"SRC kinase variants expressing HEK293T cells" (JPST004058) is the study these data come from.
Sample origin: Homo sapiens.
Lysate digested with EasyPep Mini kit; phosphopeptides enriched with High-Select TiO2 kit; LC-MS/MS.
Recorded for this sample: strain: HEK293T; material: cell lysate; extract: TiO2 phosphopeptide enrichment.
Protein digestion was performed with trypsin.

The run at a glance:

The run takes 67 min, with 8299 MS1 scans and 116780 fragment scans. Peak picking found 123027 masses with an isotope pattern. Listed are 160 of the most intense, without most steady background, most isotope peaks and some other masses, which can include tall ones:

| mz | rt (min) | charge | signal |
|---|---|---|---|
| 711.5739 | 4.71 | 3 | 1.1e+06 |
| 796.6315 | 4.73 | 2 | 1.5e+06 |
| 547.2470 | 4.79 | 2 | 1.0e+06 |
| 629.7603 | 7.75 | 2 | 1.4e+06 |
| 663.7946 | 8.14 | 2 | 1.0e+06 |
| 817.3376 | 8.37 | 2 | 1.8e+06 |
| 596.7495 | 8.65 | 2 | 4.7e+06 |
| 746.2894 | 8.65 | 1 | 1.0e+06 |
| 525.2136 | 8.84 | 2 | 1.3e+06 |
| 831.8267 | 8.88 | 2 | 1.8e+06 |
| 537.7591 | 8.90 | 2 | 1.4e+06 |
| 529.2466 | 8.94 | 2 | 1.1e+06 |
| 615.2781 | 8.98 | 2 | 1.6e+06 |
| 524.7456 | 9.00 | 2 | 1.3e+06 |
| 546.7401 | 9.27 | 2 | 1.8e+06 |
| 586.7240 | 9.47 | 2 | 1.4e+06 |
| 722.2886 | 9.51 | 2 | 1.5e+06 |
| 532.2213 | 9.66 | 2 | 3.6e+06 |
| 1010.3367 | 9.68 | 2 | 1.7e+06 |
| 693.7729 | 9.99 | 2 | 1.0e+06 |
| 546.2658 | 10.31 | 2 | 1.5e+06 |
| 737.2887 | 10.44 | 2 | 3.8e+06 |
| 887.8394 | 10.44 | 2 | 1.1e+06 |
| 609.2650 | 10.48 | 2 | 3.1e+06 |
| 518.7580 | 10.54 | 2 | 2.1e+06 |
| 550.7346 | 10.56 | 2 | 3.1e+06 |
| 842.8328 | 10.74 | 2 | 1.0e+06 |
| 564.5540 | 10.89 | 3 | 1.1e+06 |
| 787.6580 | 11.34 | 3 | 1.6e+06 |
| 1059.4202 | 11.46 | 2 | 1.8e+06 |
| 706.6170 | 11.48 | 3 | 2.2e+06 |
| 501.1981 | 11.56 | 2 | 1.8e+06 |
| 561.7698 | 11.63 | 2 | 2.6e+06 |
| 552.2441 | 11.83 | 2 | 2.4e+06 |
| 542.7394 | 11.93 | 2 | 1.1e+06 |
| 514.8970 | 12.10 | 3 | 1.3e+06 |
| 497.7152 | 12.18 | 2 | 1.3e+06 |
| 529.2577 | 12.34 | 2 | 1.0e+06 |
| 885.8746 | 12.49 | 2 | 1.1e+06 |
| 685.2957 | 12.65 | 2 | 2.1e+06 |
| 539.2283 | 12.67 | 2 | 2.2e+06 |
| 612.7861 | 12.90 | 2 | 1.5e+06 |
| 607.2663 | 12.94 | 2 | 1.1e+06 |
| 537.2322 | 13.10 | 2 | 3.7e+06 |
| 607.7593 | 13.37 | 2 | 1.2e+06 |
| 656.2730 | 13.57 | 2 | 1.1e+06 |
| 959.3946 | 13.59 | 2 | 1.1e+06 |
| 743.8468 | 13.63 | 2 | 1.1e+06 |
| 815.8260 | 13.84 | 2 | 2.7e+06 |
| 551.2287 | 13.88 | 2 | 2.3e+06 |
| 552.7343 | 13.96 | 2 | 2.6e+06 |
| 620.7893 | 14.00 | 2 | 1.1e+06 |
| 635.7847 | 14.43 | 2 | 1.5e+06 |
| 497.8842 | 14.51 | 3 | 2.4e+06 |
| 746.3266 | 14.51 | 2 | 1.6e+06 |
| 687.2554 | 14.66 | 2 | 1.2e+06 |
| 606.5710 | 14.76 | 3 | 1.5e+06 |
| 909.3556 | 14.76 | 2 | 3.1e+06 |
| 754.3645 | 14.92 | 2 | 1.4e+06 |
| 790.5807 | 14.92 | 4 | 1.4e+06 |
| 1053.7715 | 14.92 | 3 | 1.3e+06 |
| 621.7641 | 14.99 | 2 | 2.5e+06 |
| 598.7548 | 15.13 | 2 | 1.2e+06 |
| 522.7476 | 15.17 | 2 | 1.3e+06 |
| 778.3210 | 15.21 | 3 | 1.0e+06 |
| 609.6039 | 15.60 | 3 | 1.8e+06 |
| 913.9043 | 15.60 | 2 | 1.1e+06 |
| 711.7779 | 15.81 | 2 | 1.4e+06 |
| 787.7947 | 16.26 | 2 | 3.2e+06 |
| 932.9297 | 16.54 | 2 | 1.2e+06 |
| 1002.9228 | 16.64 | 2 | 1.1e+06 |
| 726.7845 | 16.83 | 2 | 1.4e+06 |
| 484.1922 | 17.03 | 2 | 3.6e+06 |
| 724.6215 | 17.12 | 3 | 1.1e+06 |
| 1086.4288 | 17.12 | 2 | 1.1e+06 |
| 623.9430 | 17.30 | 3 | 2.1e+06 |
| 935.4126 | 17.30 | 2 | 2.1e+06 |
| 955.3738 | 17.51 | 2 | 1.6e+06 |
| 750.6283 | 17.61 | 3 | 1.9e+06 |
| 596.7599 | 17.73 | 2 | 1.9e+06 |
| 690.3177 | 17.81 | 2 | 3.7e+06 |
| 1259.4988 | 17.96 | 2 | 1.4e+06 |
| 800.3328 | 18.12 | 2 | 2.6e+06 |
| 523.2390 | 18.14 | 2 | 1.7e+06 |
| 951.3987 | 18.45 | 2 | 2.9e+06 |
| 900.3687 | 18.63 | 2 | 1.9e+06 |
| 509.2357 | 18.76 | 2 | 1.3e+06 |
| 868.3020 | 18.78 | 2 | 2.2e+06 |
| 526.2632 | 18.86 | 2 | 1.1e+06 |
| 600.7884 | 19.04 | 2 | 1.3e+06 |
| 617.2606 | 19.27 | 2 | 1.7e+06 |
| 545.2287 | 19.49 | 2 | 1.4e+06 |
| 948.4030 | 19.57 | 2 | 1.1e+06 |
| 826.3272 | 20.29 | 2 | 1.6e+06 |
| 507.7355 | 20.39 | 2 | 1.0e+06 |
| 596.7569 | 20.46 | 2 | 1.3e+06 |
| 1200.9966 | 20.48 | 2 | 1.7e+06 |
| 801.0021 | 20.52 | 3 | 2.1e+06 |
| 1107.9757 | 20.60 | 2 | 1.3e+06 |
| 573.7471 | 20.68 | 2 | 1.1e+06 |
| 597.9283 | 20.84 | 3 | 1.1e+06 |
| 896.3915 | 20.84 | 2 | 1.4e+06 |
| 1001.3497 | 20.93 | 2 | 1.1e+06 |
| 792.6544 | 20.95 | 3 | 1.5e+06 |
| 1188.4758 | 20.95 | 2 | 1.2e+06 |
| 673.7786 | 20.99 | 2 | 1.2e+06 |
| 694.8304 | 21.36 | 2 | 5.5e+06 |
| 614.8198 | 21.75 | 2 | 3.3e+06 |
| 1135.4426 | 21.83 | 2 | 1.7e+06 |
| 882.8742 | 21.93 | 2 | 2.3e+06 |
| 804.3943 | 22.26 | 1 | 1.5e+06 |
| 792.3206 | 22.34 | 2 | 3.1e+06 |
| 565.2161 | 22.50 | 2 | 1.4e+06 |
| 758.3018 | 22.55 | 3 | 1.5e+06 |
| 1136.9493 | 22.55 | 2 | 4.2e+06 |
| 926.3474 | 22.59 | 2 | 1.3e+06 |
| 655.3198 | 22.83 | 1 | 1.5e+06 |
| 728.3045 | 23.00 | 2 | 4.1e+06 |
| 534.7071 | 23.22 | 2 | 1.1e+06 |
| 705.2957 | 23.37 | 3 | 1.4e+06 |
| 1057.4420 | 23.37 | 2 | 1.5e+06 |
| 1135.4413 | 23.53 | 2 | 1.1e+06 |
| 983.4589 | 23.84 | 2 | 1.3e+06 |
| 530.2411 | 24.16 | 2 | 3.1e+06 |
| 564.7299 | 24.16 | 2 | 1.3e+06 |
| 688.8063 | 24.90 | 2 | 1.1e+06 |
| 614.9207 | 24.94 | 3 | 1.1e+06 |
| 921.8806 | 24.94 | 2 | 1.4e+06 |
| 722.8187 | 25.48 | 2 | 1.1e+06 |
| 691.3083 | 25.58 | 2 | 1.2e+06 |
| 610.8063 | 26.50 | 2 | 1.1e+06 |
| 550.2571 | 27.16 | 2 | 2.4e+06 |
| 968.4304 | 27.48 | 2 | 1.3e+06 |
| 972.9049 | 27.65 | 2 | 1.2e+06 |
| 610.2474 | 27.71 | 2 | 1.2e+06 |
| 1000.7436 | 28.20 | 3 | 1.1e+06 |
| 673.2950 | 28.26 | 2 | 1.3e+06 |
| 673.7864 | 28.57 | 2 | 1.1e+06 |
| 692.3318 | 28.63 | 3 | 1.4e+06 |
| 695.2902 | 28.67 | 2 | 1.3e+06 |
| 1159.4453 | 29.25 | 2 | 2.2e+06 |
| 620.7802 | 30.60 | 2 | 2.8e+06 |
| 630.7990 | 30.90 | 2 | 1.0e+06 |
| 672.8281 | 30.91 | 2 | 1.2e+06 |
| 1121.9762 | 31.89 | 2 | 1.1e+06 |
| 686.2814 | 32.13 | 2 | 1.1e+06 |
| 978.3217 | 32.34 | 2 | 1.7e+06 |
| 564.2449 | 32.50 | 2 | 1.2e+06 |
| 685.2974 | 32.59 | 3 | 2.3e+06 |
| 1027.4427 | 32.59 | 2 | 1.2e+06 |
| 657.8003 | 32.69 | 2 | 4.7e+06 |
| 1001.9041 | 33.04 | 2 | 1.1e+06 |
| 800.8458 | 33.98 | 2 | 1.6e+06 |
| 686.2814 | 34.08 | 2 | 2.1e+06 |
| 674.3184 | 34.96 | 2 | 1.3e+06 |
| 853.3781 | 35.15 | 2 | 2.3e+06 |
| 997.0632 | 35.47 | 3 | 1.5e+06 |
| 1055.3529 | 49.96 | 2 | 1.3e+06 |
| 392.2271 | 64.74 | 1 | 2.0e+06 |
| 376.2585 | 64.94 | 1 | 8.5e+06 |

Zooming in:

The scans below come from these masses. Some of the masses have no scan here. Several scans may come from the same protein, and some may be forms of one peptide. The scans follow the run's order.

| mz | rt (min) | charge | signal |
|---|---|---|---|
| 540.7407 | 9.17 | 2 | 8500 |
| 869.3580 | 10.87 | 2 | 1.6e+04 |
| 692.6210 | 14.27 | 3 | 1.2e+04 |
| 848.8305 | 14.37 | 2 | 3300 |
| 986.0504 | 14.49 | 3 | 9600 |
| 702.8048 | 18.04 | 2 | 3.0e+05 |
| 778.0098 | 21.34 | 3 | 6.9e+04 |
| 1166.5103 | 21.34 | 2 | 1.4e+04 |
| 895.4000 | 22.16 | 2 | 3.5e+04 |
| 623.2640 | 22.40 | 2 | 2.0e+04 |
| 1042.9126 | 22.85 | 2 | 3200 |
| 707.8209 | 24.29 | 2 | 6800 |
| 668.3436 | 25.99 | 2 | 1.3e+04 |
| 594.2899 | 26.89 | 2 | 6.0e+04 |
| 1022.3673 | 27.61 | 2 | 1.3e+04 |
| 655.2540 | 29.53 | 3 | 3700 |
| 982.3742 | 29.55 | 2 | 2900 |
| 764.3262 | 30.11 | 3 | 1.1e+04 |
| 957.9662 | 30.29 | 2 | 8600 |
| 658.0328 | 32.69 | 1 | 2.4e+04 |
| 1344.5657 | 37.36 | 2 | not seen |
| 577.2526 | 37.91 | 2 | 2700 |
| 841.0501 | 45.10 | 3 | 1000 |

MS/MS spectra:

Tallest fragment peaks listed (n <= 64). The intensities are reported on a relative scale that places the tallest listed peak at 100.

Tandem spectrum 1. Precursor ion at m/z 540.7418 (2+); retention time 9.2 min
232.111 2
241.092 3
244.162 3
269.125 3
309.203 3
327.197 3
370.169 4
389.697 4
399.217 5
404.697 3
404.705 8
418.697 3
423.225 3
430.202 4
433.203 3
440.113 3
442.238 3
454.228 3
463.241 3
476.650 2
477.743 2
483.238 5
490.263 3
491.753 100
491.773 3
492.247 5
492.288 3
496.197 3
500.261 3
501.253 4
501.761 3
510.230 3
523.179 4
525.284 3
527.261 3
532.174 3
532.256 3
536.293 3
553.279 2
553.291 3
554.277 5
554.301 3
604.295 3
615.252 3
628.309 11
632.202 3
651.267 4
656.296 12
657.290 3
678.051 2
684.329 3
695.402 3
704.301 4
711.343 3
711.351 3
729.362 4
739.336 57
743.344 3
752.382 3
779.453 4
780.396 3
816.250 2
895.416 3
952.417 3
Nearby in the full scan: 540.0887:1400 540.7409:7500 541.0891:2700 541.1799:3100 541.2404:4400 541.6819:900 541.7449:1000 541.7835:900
Proposed peptide: GESRPET(ph)PK, probability 99%
Fragment assignments:
244.162	y2
327.197	y3-H3PO4
370.169	b7-H3PO4²⁺
418.697	b8-H3PO4²⁺
430.202	b4
463.241	y8-H3PO4²⁺
491.753	parent-H3PO4²⁺
510.230	b5-NH3
527.261	b5
553.291	y5-H3PO4
651.267	y5
656.296	b6
739.336	b7-H3PO4

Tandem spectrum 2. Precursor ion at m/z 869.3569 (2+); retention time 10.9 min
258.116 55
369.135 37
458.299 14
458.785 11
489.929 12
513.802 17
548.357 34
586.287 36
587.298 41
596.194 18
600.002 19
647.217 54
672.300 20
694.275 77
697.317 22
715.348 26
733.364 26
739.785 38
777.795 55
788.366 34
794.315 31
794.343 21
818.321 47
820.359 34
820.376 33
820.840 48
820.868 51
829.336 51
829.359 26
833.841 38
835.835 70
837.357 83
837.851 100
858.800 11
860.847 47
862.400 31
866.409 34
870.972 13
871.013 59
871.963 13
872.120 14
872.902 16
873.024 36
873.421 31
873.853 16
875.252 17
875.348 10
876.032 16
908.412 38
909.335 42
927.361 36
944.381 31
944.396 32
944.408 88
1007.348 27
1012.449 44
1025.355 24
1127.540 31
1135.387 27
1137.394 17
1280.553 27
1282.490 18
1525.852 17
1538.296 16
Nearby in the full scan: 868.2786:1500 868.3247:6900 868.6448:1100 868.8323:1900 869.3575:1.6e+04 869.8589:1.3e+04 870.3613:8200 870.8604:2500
Proposed peptide: AKEEQQDDTVY(ph)M(ox)GK, probability 90%
Fragment assignments:
586.287	b5
694.275	b11²⁺
697.317	b6-NH3
794.315	y6
820.359	parent-H3PO4²⁺
820.868	parent-H3PO4²⁺ 13C
829.359	b7
833.841	y13²⁺
837.357	parent-CH4SO²⁺
837.851	parent-CH4SO²⁺ 13C
860.847	parent-NH3²⁺
909.335	y7
927.361	b8-NH3
944.396	b8
1007.348	y8-NH3
1135.387	y9-NH3

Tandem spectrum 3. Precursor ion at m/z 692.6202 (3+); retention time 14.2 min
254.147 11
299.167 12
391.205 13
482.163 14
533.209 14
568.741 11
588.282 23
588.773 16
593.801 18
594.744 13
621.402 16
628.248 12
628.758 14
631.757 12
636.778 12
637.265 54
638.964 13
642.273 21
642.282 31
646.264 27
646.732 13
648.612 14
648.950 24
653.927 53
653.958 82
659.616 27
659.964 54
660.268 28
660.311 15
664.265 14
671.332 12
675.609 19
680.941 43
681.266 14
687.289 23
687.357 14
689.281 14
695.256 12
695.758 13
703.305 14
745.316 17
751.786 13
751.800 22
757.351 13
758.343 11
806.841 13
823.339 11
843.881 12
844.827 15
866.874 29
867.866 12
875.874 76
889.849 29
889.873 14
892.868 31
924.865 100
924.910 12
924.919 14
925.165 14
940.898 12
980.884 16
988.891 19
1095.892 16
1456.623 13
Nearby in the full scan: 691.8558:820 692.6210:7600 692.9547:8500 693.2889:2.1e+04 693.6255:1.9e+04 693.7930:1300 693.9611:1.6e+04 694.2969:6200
Proposed peptide: VQAM(ox)QISS(ph)EKEEDDNEK, probability 45%; VQAM(ox)QIS(ph)SEKEEDDNEK, probability 40%
Fragment assignments (top candidate):
299.167	b3
646.264	y11-H3PO4²⁺
659.964	parent-H3PO4³⁺
687.357	b6
695.256	y11²⁺
695.758	y11²⁺ 13C
751.800	y12²⁺
757.351	b7-NH3
875.874	y15-H3PO4²⁺
892.868	y15-CH4SO²⁺
924.865	y15²⁺
988.891	y16²⁺
1456.623	b12

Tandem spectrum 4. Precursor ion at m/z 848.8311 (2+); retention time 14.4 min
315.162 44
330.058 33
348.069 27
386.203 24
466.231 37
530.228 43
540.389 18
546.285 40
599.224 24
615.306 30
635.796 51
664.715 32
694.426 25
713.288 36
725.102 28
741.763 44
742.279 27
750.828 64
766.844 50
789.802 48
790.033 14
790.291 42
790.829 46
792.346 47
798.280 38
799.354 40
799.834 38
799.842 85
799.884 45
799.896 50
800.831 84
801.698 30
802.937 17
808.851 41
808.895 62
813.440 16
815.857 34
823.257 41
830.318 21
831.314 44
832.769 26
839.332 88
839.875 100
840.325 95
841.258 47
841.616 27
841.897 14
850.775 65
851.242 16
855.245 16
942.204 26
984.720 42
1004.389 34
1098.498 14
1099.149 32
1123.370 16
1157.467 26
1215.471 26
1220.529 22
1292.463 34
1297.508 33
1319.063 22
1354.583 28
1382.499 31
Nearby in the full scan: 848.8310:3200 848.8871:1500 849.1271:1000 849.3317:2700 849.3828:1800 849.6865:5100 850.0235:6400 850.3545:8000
Proposed peptide: KADATSS(ph)QDS(ph)ELER, probability 60%; KADATS(ph)SQDS(ph)ELER, probability 20%; KADAT(ph)SSQDS(ph)ELER, probability 10%
Fragment assignments (top candidate):
315.162	b3
386.203	b4
546.285	y4
615.306	y5-H3PO4
713.288	y5
799.842	parent-H3PO4²⁺
840.325	parent-NH3²⁺
1123.370	y8
1382.499	y11

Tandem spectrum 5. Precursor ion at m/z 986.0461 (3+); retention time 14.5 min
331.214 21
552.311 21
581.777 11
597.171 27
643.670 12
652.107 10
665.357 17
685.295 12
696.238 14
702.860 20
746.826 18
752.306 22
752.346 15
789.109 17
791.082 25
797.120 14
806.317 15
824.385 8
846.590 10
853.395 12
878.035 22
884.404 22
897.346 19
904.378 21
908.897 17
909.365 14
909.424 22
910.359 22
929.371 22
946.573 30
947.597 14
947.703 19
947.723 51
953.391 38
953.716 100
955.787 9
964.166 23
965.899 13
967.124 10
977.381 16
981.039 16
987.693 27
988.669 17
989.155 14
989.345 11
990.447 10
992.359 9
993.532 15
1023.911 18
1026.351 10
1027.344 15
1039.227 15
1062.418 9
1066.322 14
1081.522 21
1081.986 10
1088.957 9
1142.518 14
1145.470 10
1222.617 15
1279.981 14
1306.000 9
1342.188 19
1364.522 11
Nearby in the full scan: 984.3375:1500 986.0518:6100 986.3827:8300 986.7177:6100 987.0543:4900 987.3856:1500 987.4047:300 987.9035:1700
Proposed peptide: NNT(ph)AAETEDDES(ph)DGEDRGGGTSGSLRR, probability 40%; NNTAAET(ph)EDDES(ph)DGEDRGGGTSGSLRR, probability 15%; something else, probability 45%
Fragment assignments (top candidate):
331.214	y2
552.311	y11²⁺
702.860	y14²⁺
953.391	parent-H3PO4³⁺
965.899	y18²⁺
1026.351	b9
1364.522	y25²⁺

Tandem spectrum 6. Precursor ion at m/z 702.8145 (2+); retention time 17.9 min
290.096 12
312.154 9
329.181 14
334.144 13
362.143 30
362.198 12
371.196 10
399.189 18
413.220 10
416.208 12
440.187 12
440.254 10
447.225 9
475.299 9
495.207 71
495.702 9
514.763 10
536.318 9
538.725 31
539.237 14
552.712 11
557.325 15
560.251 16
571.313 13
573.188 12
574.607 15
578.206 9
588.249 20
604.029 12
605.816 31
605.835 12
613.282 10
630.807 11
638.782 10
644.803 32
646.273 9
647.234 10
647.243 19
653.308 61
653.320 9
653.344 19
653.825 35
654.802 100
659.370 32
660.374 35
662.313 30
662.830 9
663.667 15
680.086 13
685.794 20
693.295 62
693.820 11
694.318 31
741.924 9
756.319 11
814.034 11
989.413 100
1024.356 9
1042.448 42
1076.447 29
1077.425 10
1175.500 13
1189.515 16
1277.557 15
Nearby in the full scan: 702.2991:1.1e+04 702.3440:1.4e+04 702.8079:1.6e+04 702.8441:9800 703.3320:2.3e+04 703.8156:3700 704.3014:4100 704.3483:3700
Proposed peptide: QSLSPY(ph)TTSANR, probability 65%; something else, probability 35%
Fragment assignments:
312.154	b3-NH3
329.181	b3
399.189	b4-NH3
416.208	b4
447.225	y4
495.207	y8²⁺
538.725	y9²⁺
638.782	y11²⁺
653.825	parent-H3PO4²⁺
693.820	parent-H2O²⁺
989.413	y8
1076.447	y9
1189.515	y10

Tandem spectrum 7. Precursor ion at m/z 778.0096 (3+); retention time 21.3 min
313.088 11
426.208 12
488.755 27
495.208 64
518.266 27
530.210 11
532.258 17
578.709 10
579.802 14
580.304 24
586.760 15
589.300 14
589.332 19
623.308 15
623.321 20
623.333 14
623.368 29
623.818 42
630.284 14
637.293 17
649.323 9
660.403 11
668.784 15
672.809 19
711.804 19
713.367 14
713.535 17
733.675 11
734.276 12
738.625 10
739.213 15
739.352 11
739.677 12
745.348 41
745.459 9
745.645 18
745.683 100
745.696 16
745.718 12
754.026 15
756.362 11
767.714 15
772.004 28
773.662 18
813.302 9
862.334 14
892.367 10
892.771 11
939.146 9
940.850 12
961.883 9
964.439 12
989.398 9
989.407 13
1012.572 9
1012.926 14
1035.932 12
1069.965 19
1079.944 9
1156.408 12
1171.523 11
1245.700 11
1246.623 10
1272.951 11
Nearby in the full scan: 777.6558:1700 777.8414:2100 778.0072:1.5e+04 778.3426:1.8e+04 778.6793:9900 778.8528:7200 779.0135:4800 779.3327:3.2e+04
Proposed peptide: GHLSRPEAQSLS(ph)PY(ph)TTSANR, probability 85%; something else, probability 15%
Fragment assignments:
488.755	b9²⁺
495.208	y8²⁺
532.258	b10²⁺
578.709	y9²⁺
579.802	b11-H2O²⁺
580.304	b11-NH3²⁺
623.321	b12-H3PO4²⁺
649.323	y6
734.276	y12-NH3²⁺
745.348	parent-H3PO4³⁺
745.683	parent-H3PO4³⁺ 13C
772.004	parent-H2O³⁺
892.367	y7
989.407	y8
1012.926	y17²⁺
1156.408	y9
1171.523	y10-H3PO4

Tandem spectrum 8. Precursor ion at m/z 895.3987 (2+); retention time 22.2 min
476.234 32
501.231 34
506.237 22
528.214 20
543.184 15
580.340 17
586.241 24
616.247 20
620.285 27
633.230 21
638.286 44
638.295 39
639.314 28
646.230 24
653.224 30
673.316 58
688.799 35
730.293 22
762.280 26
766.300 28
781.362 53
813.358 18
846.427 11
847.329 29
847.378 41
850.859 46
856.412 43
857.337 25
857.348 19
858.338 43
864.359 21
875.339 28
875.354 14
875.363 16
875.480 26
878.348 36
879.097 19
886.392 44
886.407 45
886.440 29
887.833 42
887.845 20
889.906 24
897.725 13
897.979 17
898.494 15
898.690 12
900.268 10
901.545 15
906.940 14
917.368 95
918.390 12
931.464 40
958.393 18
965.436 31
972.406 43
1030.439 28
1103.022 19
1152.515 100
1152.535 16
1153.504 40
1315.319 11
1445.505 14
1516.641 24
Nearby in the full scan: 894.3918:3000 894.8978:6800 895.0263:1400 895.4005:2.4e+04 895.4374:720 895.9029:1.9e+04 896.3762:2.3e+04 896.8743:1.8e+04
Proposed peptide: NDIASHPPVEGSY(ph)APR, probability 85%; something else, probability 15%
Fragment assignments:
501.231	b5
586.241	y4
620.285	b6-H2O
638.286	b6
688.799	y12²⁺
730.293	y6
846.427	parent-H3PO4²⁺
886.392	parent-H2O²⁺
931.464	b9
958.393	y8
1152.515	y10

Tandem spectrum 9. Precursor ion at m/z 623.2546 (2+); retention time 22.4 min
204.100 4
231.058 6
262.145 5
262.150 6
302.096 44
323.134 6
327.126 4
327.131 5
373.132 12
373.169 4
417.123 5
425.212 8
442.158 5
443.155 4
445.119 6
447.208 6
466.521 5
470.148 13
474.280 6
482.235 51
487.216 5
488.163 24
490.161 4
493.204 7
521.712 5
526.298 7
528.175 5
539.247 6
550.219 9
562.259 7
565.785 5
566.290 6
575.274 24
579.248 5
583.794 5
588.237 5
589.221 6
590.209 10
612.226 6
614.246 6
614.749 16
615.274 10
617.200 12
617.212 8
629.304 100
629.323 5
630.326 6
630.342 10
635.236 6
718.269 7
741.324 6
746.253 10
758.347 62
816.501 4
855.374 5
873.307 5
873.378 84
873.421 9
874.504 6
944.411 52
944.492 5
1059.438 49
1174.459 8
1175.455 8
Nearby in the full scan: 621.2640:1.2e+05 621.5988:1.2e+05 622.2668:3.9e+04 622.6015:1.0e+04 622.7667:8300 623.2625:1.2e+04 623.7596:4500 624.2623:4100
Proposed peptide: ADDADEFGYSR, probability 99%
Fragment assignments:
262.150	y2
302.096	b3
373.132	b4
417.123	int DDAD
425.212	y3
470.148	b5-H2O
482.235	y4
488.163	b5
521.712	y9-NH3²⁺
614.246	parent-H2O²⁺
614.749	parent-NH3²⁺
617.200	b6
629.304	y5
741.324	y6-NH3
746.253	b7-H2O
758.347	y6
855.374	y7-H2O
873.378	y7
944.411	y8
1059.438	y9
1174.459	y10
1175.455	y10 13C

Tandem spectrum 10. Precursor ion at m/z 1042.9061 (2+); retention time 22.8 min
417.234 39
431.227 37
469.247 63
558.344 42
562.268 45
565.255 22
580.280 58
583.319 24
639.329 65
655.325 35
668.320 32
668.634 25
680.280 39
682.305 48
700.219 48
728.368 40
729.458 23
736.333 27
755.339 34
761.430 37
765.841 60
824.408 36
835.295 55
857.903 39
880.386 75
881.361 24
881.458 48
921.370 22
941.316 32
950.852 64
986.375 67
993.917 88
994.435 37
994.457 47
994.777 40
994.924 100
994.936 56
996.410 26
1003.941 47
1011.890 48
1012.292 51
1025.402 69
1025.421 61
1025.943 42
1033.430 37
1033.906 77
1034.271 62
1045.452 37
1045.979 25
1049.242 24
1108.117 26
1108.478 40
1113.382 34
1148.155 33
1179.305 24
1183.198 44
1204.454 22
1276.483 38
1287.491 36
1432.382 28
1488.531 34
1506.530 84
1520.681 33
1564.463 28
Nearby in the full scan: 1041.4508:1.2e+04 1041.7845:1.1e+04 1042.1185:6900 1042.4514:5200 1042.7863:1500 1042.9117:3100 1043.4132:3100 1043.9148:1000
Proposed peptide: LATMYSS(ph)GSPEGGSDSSESR, probability 35%; LATMYSSGS(ph)PEGGSDSSESR, probability 35%; LATMYS(ph)SGSPEGGSDSSESR, probability 15%; something else, probability 15%
Fragment assignments (top candidate):
562.268	b5-H2O
565.255	y5
580.280	b5
680.280	y6
736.333	b7-H3PO4
880.386	b9-H3PO4
881.361	y9
950.852	y18²⁺
986.375	y19²⁺
993.917	parent-H3PO4²⁺
1033.906	parent-H2O²⁺
1204.454	b11
1488.531	y15-NH3

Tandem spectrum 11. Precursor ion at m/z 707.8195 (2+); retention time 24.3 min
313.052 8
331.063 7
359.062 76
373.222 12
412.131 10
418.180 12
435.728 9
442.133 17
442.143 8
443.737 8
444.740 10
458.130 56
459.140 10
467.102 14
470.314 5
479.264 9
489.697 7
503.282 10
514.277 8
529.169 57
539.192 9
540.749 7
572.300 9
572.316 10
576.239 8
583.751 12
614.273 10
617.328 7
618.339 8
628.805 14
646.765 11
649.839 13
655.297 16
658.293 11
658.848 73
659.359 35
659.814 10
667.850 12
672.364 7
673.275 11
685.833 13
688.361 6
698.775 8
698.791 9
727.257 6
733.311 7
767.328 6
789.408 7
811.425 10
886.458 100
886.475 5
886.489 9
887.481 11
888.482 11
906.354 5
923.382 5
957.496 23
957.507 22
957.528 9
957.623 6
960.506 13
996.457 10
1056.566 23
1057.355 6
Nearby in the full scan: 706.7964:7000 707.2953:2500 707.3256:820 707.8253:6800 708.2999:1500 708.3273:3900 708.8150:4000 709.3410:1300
Proposed peptide: DY(ph)VAPTANLDQK, probability 99%
Fragment assignments:
359.062	b2
443.737	y8²⁺
458.130	b3
503.282	y4
529.169	b4
617.328	y5
688.361	y6
789.408	y7
886.458	y8
957.496	y9
1056.566	y10

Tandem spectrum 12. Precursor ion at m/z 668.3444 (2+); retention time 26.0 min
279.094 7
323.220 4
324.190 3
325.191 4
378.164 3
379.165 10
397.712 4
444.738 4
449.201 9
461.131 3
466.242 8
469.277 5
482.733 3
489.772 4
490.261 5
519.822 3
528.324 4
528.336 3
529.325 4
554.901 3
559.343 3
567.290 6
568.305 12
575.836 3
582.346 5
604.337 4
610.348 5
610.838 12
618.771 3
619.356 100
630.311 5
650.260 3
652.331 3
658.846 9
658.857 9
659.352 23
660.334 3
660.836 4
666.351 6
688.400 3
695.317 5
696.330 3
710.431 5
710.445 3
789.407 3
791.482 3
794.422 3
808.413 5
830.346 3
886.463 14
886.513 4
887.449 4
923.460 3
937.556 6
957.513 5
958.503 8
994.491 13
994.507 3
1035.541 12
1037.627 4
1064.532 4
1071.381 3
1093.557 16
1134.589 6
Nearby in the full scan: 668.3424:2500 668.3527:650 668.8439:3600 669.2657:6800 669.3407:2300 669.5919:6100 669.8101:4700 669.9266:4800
Proposed peptide: SNVGGLLS(ph)PQRK, probability 99%
Fragment assignments:
469.277	y9-H3PO4²⁺
528.324	y4
575.836	y11-H3PO4²⁺
619.356	parent-H3PO4²⁺
695.317	y5
710.431	y6-H3PO4
808.413	y6
937.556	y9-H3PO4
1035.541	y9
1134.589	y10
Probable second peptide in the scan: QLVAEQVTYQR (2+, m/z 667.86): y3 466.242, y4 567.290, y5 666.351, y7 923.460, y8 994.491, y9 1093.557

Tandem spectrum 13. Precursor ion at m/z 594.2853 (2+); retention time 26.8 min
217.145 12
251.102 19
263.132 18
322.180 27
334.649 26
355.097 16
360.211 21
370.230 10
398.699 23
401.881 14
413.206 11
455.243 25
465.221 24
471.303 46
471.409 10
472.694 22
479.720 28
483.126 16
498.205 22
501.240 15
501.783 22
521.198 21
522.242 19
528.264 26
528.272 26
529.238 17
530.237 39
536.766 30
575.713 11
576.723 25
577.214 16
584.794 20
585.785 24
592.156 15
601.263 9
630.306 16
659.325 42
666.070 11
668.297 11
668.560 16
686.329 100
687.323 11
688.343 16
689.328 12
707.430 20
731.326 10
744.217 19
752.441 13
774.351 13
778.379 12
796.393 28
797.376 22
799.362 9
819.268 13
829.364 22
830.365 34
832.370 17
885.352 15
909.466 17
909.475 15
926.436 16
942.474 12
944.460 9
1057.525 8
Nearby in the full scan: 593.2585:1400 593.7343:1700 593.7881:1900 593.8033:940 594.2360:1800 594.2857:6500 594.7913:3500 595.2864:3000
Proposed peptide: DYLHY(ph)IRK, probability 99%
Fragment assignments:
251.102	a2
398.699	y5²⁺
455.243	y6²⁺
528.264	y7-NH3²⁺
529.238	b4
536.766	y7²⁺
659.325	y4
796.393	y5
885.352	b6
909.475	y6

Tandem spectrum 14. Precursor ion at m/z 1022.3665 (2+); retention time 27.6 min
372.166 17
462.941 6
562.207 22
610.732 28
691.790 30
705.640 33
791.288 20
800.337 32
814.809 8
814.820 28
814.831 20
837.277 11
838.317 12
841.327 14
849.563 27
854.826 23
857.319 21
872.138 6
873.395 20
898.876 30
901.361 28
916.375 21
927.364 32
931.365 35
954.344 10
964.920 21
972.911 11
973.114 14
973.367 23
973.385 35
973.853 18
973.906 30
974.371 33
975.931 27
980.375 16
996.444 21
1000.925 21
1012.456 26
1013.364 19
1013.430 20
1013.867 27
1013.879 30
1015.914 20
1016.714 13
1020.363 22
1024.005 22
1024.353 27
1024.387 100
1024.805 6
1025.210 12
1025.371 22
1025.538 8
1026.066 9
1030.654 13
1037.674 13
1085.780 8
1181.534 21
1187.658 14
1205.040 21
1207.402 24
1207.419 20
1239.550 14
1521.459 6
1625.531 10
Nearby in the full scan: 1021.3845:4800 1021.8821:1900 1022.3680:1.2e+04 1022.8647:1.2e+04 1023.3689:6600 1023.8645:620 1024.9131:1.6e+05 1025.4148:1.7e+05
Proposed peptide: Y(ph)GDFRADDADEFGY(ph)SR, probability 85%; something else, probability 15%
Fragment assignments:
562.207	y4
814.820	y13²⁺
838.317	y6
973.367	parent-H3PO4²⁺
1013.364	parent-H2O²⁺
1013.867	parent-NH3²⁺
1020.363	b8
1024.387	y8

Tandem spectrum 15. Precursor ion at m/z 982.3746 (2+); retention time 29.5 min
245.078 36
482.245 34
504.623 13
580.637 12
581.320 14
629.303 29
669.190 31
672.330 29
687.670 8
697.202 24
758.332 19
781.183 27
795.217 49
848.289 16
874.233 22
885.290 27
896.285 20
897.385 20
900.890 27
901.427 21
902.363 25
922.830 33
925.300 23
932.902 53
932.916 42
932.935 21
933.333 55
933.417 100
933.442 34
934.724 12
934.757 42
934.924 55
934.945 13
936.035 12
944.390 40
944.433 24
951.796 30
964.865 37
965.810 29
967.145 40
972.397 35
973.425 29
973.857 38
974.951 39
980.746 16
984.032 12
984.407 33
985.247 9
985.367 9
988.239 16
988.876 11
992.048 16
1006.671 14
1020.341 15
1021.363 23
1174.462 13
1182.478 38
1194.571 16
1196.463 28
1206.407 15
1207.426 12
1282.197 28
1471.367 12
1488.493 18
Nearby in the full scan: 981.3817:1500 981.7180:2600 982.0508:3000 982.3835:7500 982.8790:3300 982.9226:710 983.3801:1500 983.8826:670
Compared with scan 9, this peptide measures about 718.24 Da heavier. Recurring here: that scan's y5 and y10. Shifted by that mass: that scan's b3 to 1020.341 (b8 here), b5 to 1206.407 (b10 here).
Proposed peptide: Y(ph)GDFRADDADEFGYSR, probability 90%
Fragment assignments:
629.303	y5
973.857	parent-NH3²⁺
1020.341	b8
1174.462	y10
1206.407	b10

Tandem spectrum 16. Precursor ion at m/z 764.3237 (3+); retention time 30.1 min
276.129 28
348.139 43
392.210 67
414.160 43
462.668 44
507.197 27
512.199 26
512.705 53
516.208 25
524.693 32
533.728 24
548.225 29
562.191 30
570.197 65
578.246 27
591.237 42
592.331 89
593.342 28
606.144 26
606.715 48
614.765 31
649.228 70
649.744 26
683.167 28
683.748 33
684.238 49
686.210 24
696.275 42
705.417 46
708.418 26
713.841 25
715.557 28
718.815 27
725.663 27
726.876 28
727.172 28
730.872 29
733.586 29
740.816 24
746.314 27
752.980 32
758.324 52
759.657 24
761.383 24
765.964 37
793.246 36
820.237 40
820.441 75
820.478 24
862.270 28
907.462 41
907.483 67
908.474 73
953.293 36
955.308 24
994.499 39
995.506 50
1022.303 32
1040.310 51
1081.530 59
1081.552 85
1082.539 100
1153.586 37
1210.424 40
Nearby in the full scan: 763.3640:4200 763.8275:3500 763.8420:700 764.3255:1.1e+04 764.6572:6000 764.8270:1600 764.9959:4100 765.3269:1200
Proposed peptide: KGSS(ph)S(ph)SVC(cam)SVASSSDISLGSTK, probability 20%; KGS(ph)SS(ph)SVC(cam)SVASSSDISLGSTK, probability 15%; KGS(ph)S(ph)SSVC(cam)SVASSSDISLGSTK, probability 15%; KGSSS(ph)S(ph)VC(cam)SVASSSDISLGSTK, probability 15%; something else, probability 35%
Fragment assignments (top candidate):
348.139	b7-H3PO4²⁺
392.210	y4
570.197	b10²⁺
592.331	y6
649.228	b12²⁺
683.748	b13-H2O²⁺
684.238	b13-NH3²⁺
705.417	y7
758.324	parent-H2O³⁺
793.246	b7
820.441	y8
907.483	y9
953.293	b8
994.499	y10
1022.303	b9-H2O
1040.310	b9
1081.530	y11
1210.424	b11

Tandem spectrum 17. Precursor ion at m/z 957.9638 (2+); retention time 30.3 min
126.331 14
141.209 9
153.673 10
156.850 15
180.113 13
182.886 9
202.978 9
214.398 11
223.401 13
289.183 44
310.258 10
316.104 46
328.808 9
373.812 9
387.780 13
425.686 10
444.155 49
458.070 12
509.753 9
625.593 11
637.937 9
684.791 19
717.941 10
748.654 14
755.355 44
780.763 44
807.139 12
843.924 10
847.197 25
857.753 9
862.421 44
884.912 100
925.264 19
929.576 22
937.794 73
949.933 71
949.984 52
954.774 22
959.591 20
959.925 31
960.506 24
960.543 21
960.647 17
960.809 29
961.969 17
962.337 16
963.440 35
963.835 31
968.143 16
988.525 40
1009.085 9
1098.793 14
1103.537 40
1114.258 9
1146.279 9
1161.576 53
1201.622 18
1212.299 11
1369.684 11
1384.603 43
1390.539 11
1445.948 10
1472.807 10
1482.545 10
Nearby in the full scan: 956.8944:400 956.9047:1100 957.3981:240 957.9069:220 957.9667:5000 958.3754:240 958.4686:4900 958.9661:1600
Proposed peptide: VTY(ph)VVIGDGRDEEIAAK, probability 80%; VT(ph)YVVIGDGRDEEIAAK, probability 5%
Fragment assignments (top candidate):
289.183	y3
444.155	b3
884.912	b16²⁺
988.525	y9
1103.537	y10
1384.603	b12

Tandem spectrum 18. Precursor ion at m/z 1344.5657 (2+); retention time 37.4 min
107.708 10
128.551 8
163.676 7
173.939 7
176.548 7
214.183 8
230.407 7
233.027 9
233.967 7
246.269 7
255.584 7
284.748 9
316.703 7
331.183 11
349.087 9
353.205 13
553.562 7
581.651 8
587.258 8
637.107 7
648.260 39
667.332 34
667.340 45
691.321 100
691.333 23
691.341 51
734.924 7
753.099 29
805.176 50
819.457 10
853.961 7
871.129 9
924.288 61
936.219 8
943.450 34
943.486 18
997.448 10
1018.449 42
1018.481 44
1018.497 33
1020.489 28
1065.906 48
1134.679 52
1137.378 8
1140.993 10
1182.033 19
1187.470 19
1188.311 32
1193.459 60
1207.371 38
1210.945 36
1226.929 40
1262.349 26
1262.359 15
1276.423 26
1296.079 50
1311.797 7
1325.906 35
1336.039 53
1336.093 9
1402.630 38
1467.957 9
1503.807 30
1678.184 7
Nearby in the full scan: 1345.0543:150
Proposed peptide: (pyro)-QSQIQVFEDGADTTS(ph)PETPDSSASK, probability 50%; (pyro)-QSQIQVFEDGADT(ph)TSPETPDSSASK, probability 5%; something else, probability 45%
Fragment assignments (top candidate):
667.340	b6
691.321	y7
943.450	b8
1018.481	y10
1336.039	parent-NH3²⁺
1402.630	b13

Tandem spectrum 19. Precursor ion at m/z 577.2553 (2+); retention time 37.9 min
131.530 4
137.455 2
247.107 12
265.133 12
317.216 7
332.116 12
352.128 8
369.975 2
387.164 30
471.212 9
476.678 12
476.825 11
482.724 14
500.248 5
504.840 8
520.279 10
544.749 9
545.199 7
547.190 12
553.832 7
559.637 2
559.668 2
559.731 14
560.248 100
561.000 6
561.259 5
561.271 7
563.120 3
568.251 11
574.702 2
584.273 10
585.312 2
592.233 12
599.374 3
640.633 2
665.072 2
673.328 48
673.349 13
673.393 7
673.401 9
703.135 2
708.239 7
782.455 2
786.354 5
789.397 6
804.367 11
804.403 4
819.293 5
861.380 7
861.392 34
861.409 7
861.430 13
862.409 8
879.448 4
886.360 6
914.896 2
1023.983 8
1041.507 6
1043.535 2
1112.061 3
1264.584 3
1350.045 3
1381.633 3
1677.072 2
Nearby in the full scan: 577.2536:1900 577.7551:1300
Proposed peptide: EYGMIY(ph)LGK, probability 99%
Fragment assignments:
317.216	y3
352.128	int YGM
560.248	y4
568.251	parent-H2O²⁺
673.328	y5
804.367	y6
861.392	y7

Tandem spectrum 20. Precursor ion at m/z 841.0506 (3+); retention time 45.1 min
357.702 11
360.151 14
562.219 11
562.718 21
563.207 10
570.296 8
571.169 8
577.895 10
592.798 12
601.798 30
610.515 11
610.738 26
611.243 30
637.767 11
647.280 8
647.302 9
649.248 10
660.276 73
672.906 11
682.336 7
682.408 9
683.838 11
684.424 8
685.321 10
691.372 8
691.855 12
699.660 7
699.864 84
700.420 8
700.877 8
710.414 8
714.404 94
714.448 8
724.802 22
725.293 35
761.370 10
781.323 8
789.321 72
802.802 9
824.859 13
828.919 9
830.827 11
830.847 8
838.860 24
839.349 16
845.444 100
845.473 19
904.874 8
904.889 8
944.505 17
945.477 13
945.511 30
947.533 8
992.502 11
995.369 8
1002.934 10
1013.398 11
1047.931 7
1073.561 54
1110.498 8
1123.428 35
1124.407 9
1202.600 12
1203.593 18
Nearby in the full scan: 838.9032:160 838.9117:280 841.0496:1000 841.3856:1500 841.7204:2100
Proposed peptide: VWAHY(ph)EEQPVEEVMPVLEEK, probability 90%
Fragment assignments:
357.702	y6²⁺
562.219	b8²⁺
592.798	y10-H2O²⁺
601.798	y10²⁺
610.738	b9²⁺
611.243	b9²⁺ 13C
660.276	b10²⁺
685.321	int PVEEVM
699.864	y12²⁺
714.404	y6
724.802	b11²⁺
789.321	b12²⁺
838.860	b13²⁺
845.444	y7
944.505	y8
995.369	b7
1073.561	y9
1123.428	b8
1202.600	y10

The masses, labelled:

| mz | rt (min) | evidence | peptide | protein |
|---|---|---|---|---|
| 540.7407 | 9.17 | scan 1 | GESRPET(ph)PK | NIPBL |
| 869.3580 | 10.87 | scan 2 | AKEEQQDDTVY(ph)M(ox)GK | DCTN1 |
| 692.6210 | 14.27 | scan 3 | VQAM(ox)QISS(ph)EKEEDDNEK (site uncertain) | CDV3 |
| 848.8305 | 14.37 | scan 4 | KADATSS(ph)QDS(ph)ELER (site uncertain) | EYA3 |
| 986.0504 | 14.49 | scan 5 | NNT(ph)AAETEDDES(ph)DGEDRGGGTSGSLRR (only a guess) | NIPBL, if the peptide is right |
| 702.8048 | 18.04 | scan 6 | QSLSPY(ph)TTSANR (uncertain) | MTA2, if the peptide is right |
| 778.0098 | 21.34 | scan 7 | GHLSRPEAQSLS(ph)PY(ph)TTSANR | MTA2 |
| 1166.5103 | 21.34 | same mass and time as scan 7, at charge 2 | GHLSRPEAQSLS(ph)PY(ph)TTSANR | MTA2 |
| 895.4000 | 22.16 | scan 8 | NDIASHPPVEGSY(ph)APR | SND1 |
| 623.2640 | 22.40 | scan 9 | ADDADEFGYSR | SND1 |
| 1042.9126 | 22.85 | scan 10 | LATMYSS(ph)GSPEGGSDSSESR (site uncertain) | HECTD1 |
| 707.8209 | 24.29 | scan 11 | DY(ph)VAPTANLDQK | SND1 |
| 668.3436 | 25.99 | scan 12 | SNVGGLLS(ph)PQRK | EYA3 |
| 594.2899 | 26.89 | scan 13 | DYLHY(ph)IRK | RPS11 |
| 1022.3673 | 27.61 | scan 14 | Y(ph)GDFRADDADEFGY(ph)SR | SND1 |
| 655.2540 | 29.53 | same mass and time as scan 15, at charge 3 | Y(ph)GDFRADDADEFGYSR | SND1 |
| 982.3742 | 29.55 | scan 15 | Y(ph)GDFRADDADEFGYSR | SND1 |
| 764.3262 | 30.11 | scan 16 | KGSS(ph)S(ph)SVC(cam)SVASSSDISLGSTK (only a guess) | HECTD1, if the peptide is right |
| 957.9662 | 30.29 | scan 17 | VTY(ph)VVIGDGRDEEIAAK (site uncertain) | EYA3 |
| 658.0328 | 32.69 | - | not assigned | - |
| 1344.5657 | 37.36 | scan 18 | (pyro)-QSQIQVFEDGADTTS(ph)PETPDSSASK (only a guess) | DCTN1, if the peptide is right |
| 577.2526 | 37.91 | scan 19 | EYGMIY(ph)LGK | SND1 |
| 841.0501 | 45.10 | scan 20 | VWAHY(ph)EEQPVEEVMPVLEEK | SND1 |

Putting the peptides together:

- Scans 4, 12 and 17: 3 peptides of Protein phosphatase EYA3 (EYA3, Q99504). These scans cover residues 291-304, 431-442 and 530-546 of its 573 residues.
- Scans 8, 9, 11, 14, 15, 19 and 20: 6 peptides of Staphylococcal nuclease domain-containing protein 1 (SND1, Q7KZF4). These scans cover residues 108-116, 328-339, 657-676, 716-731 and 895-910 of its 910 residues.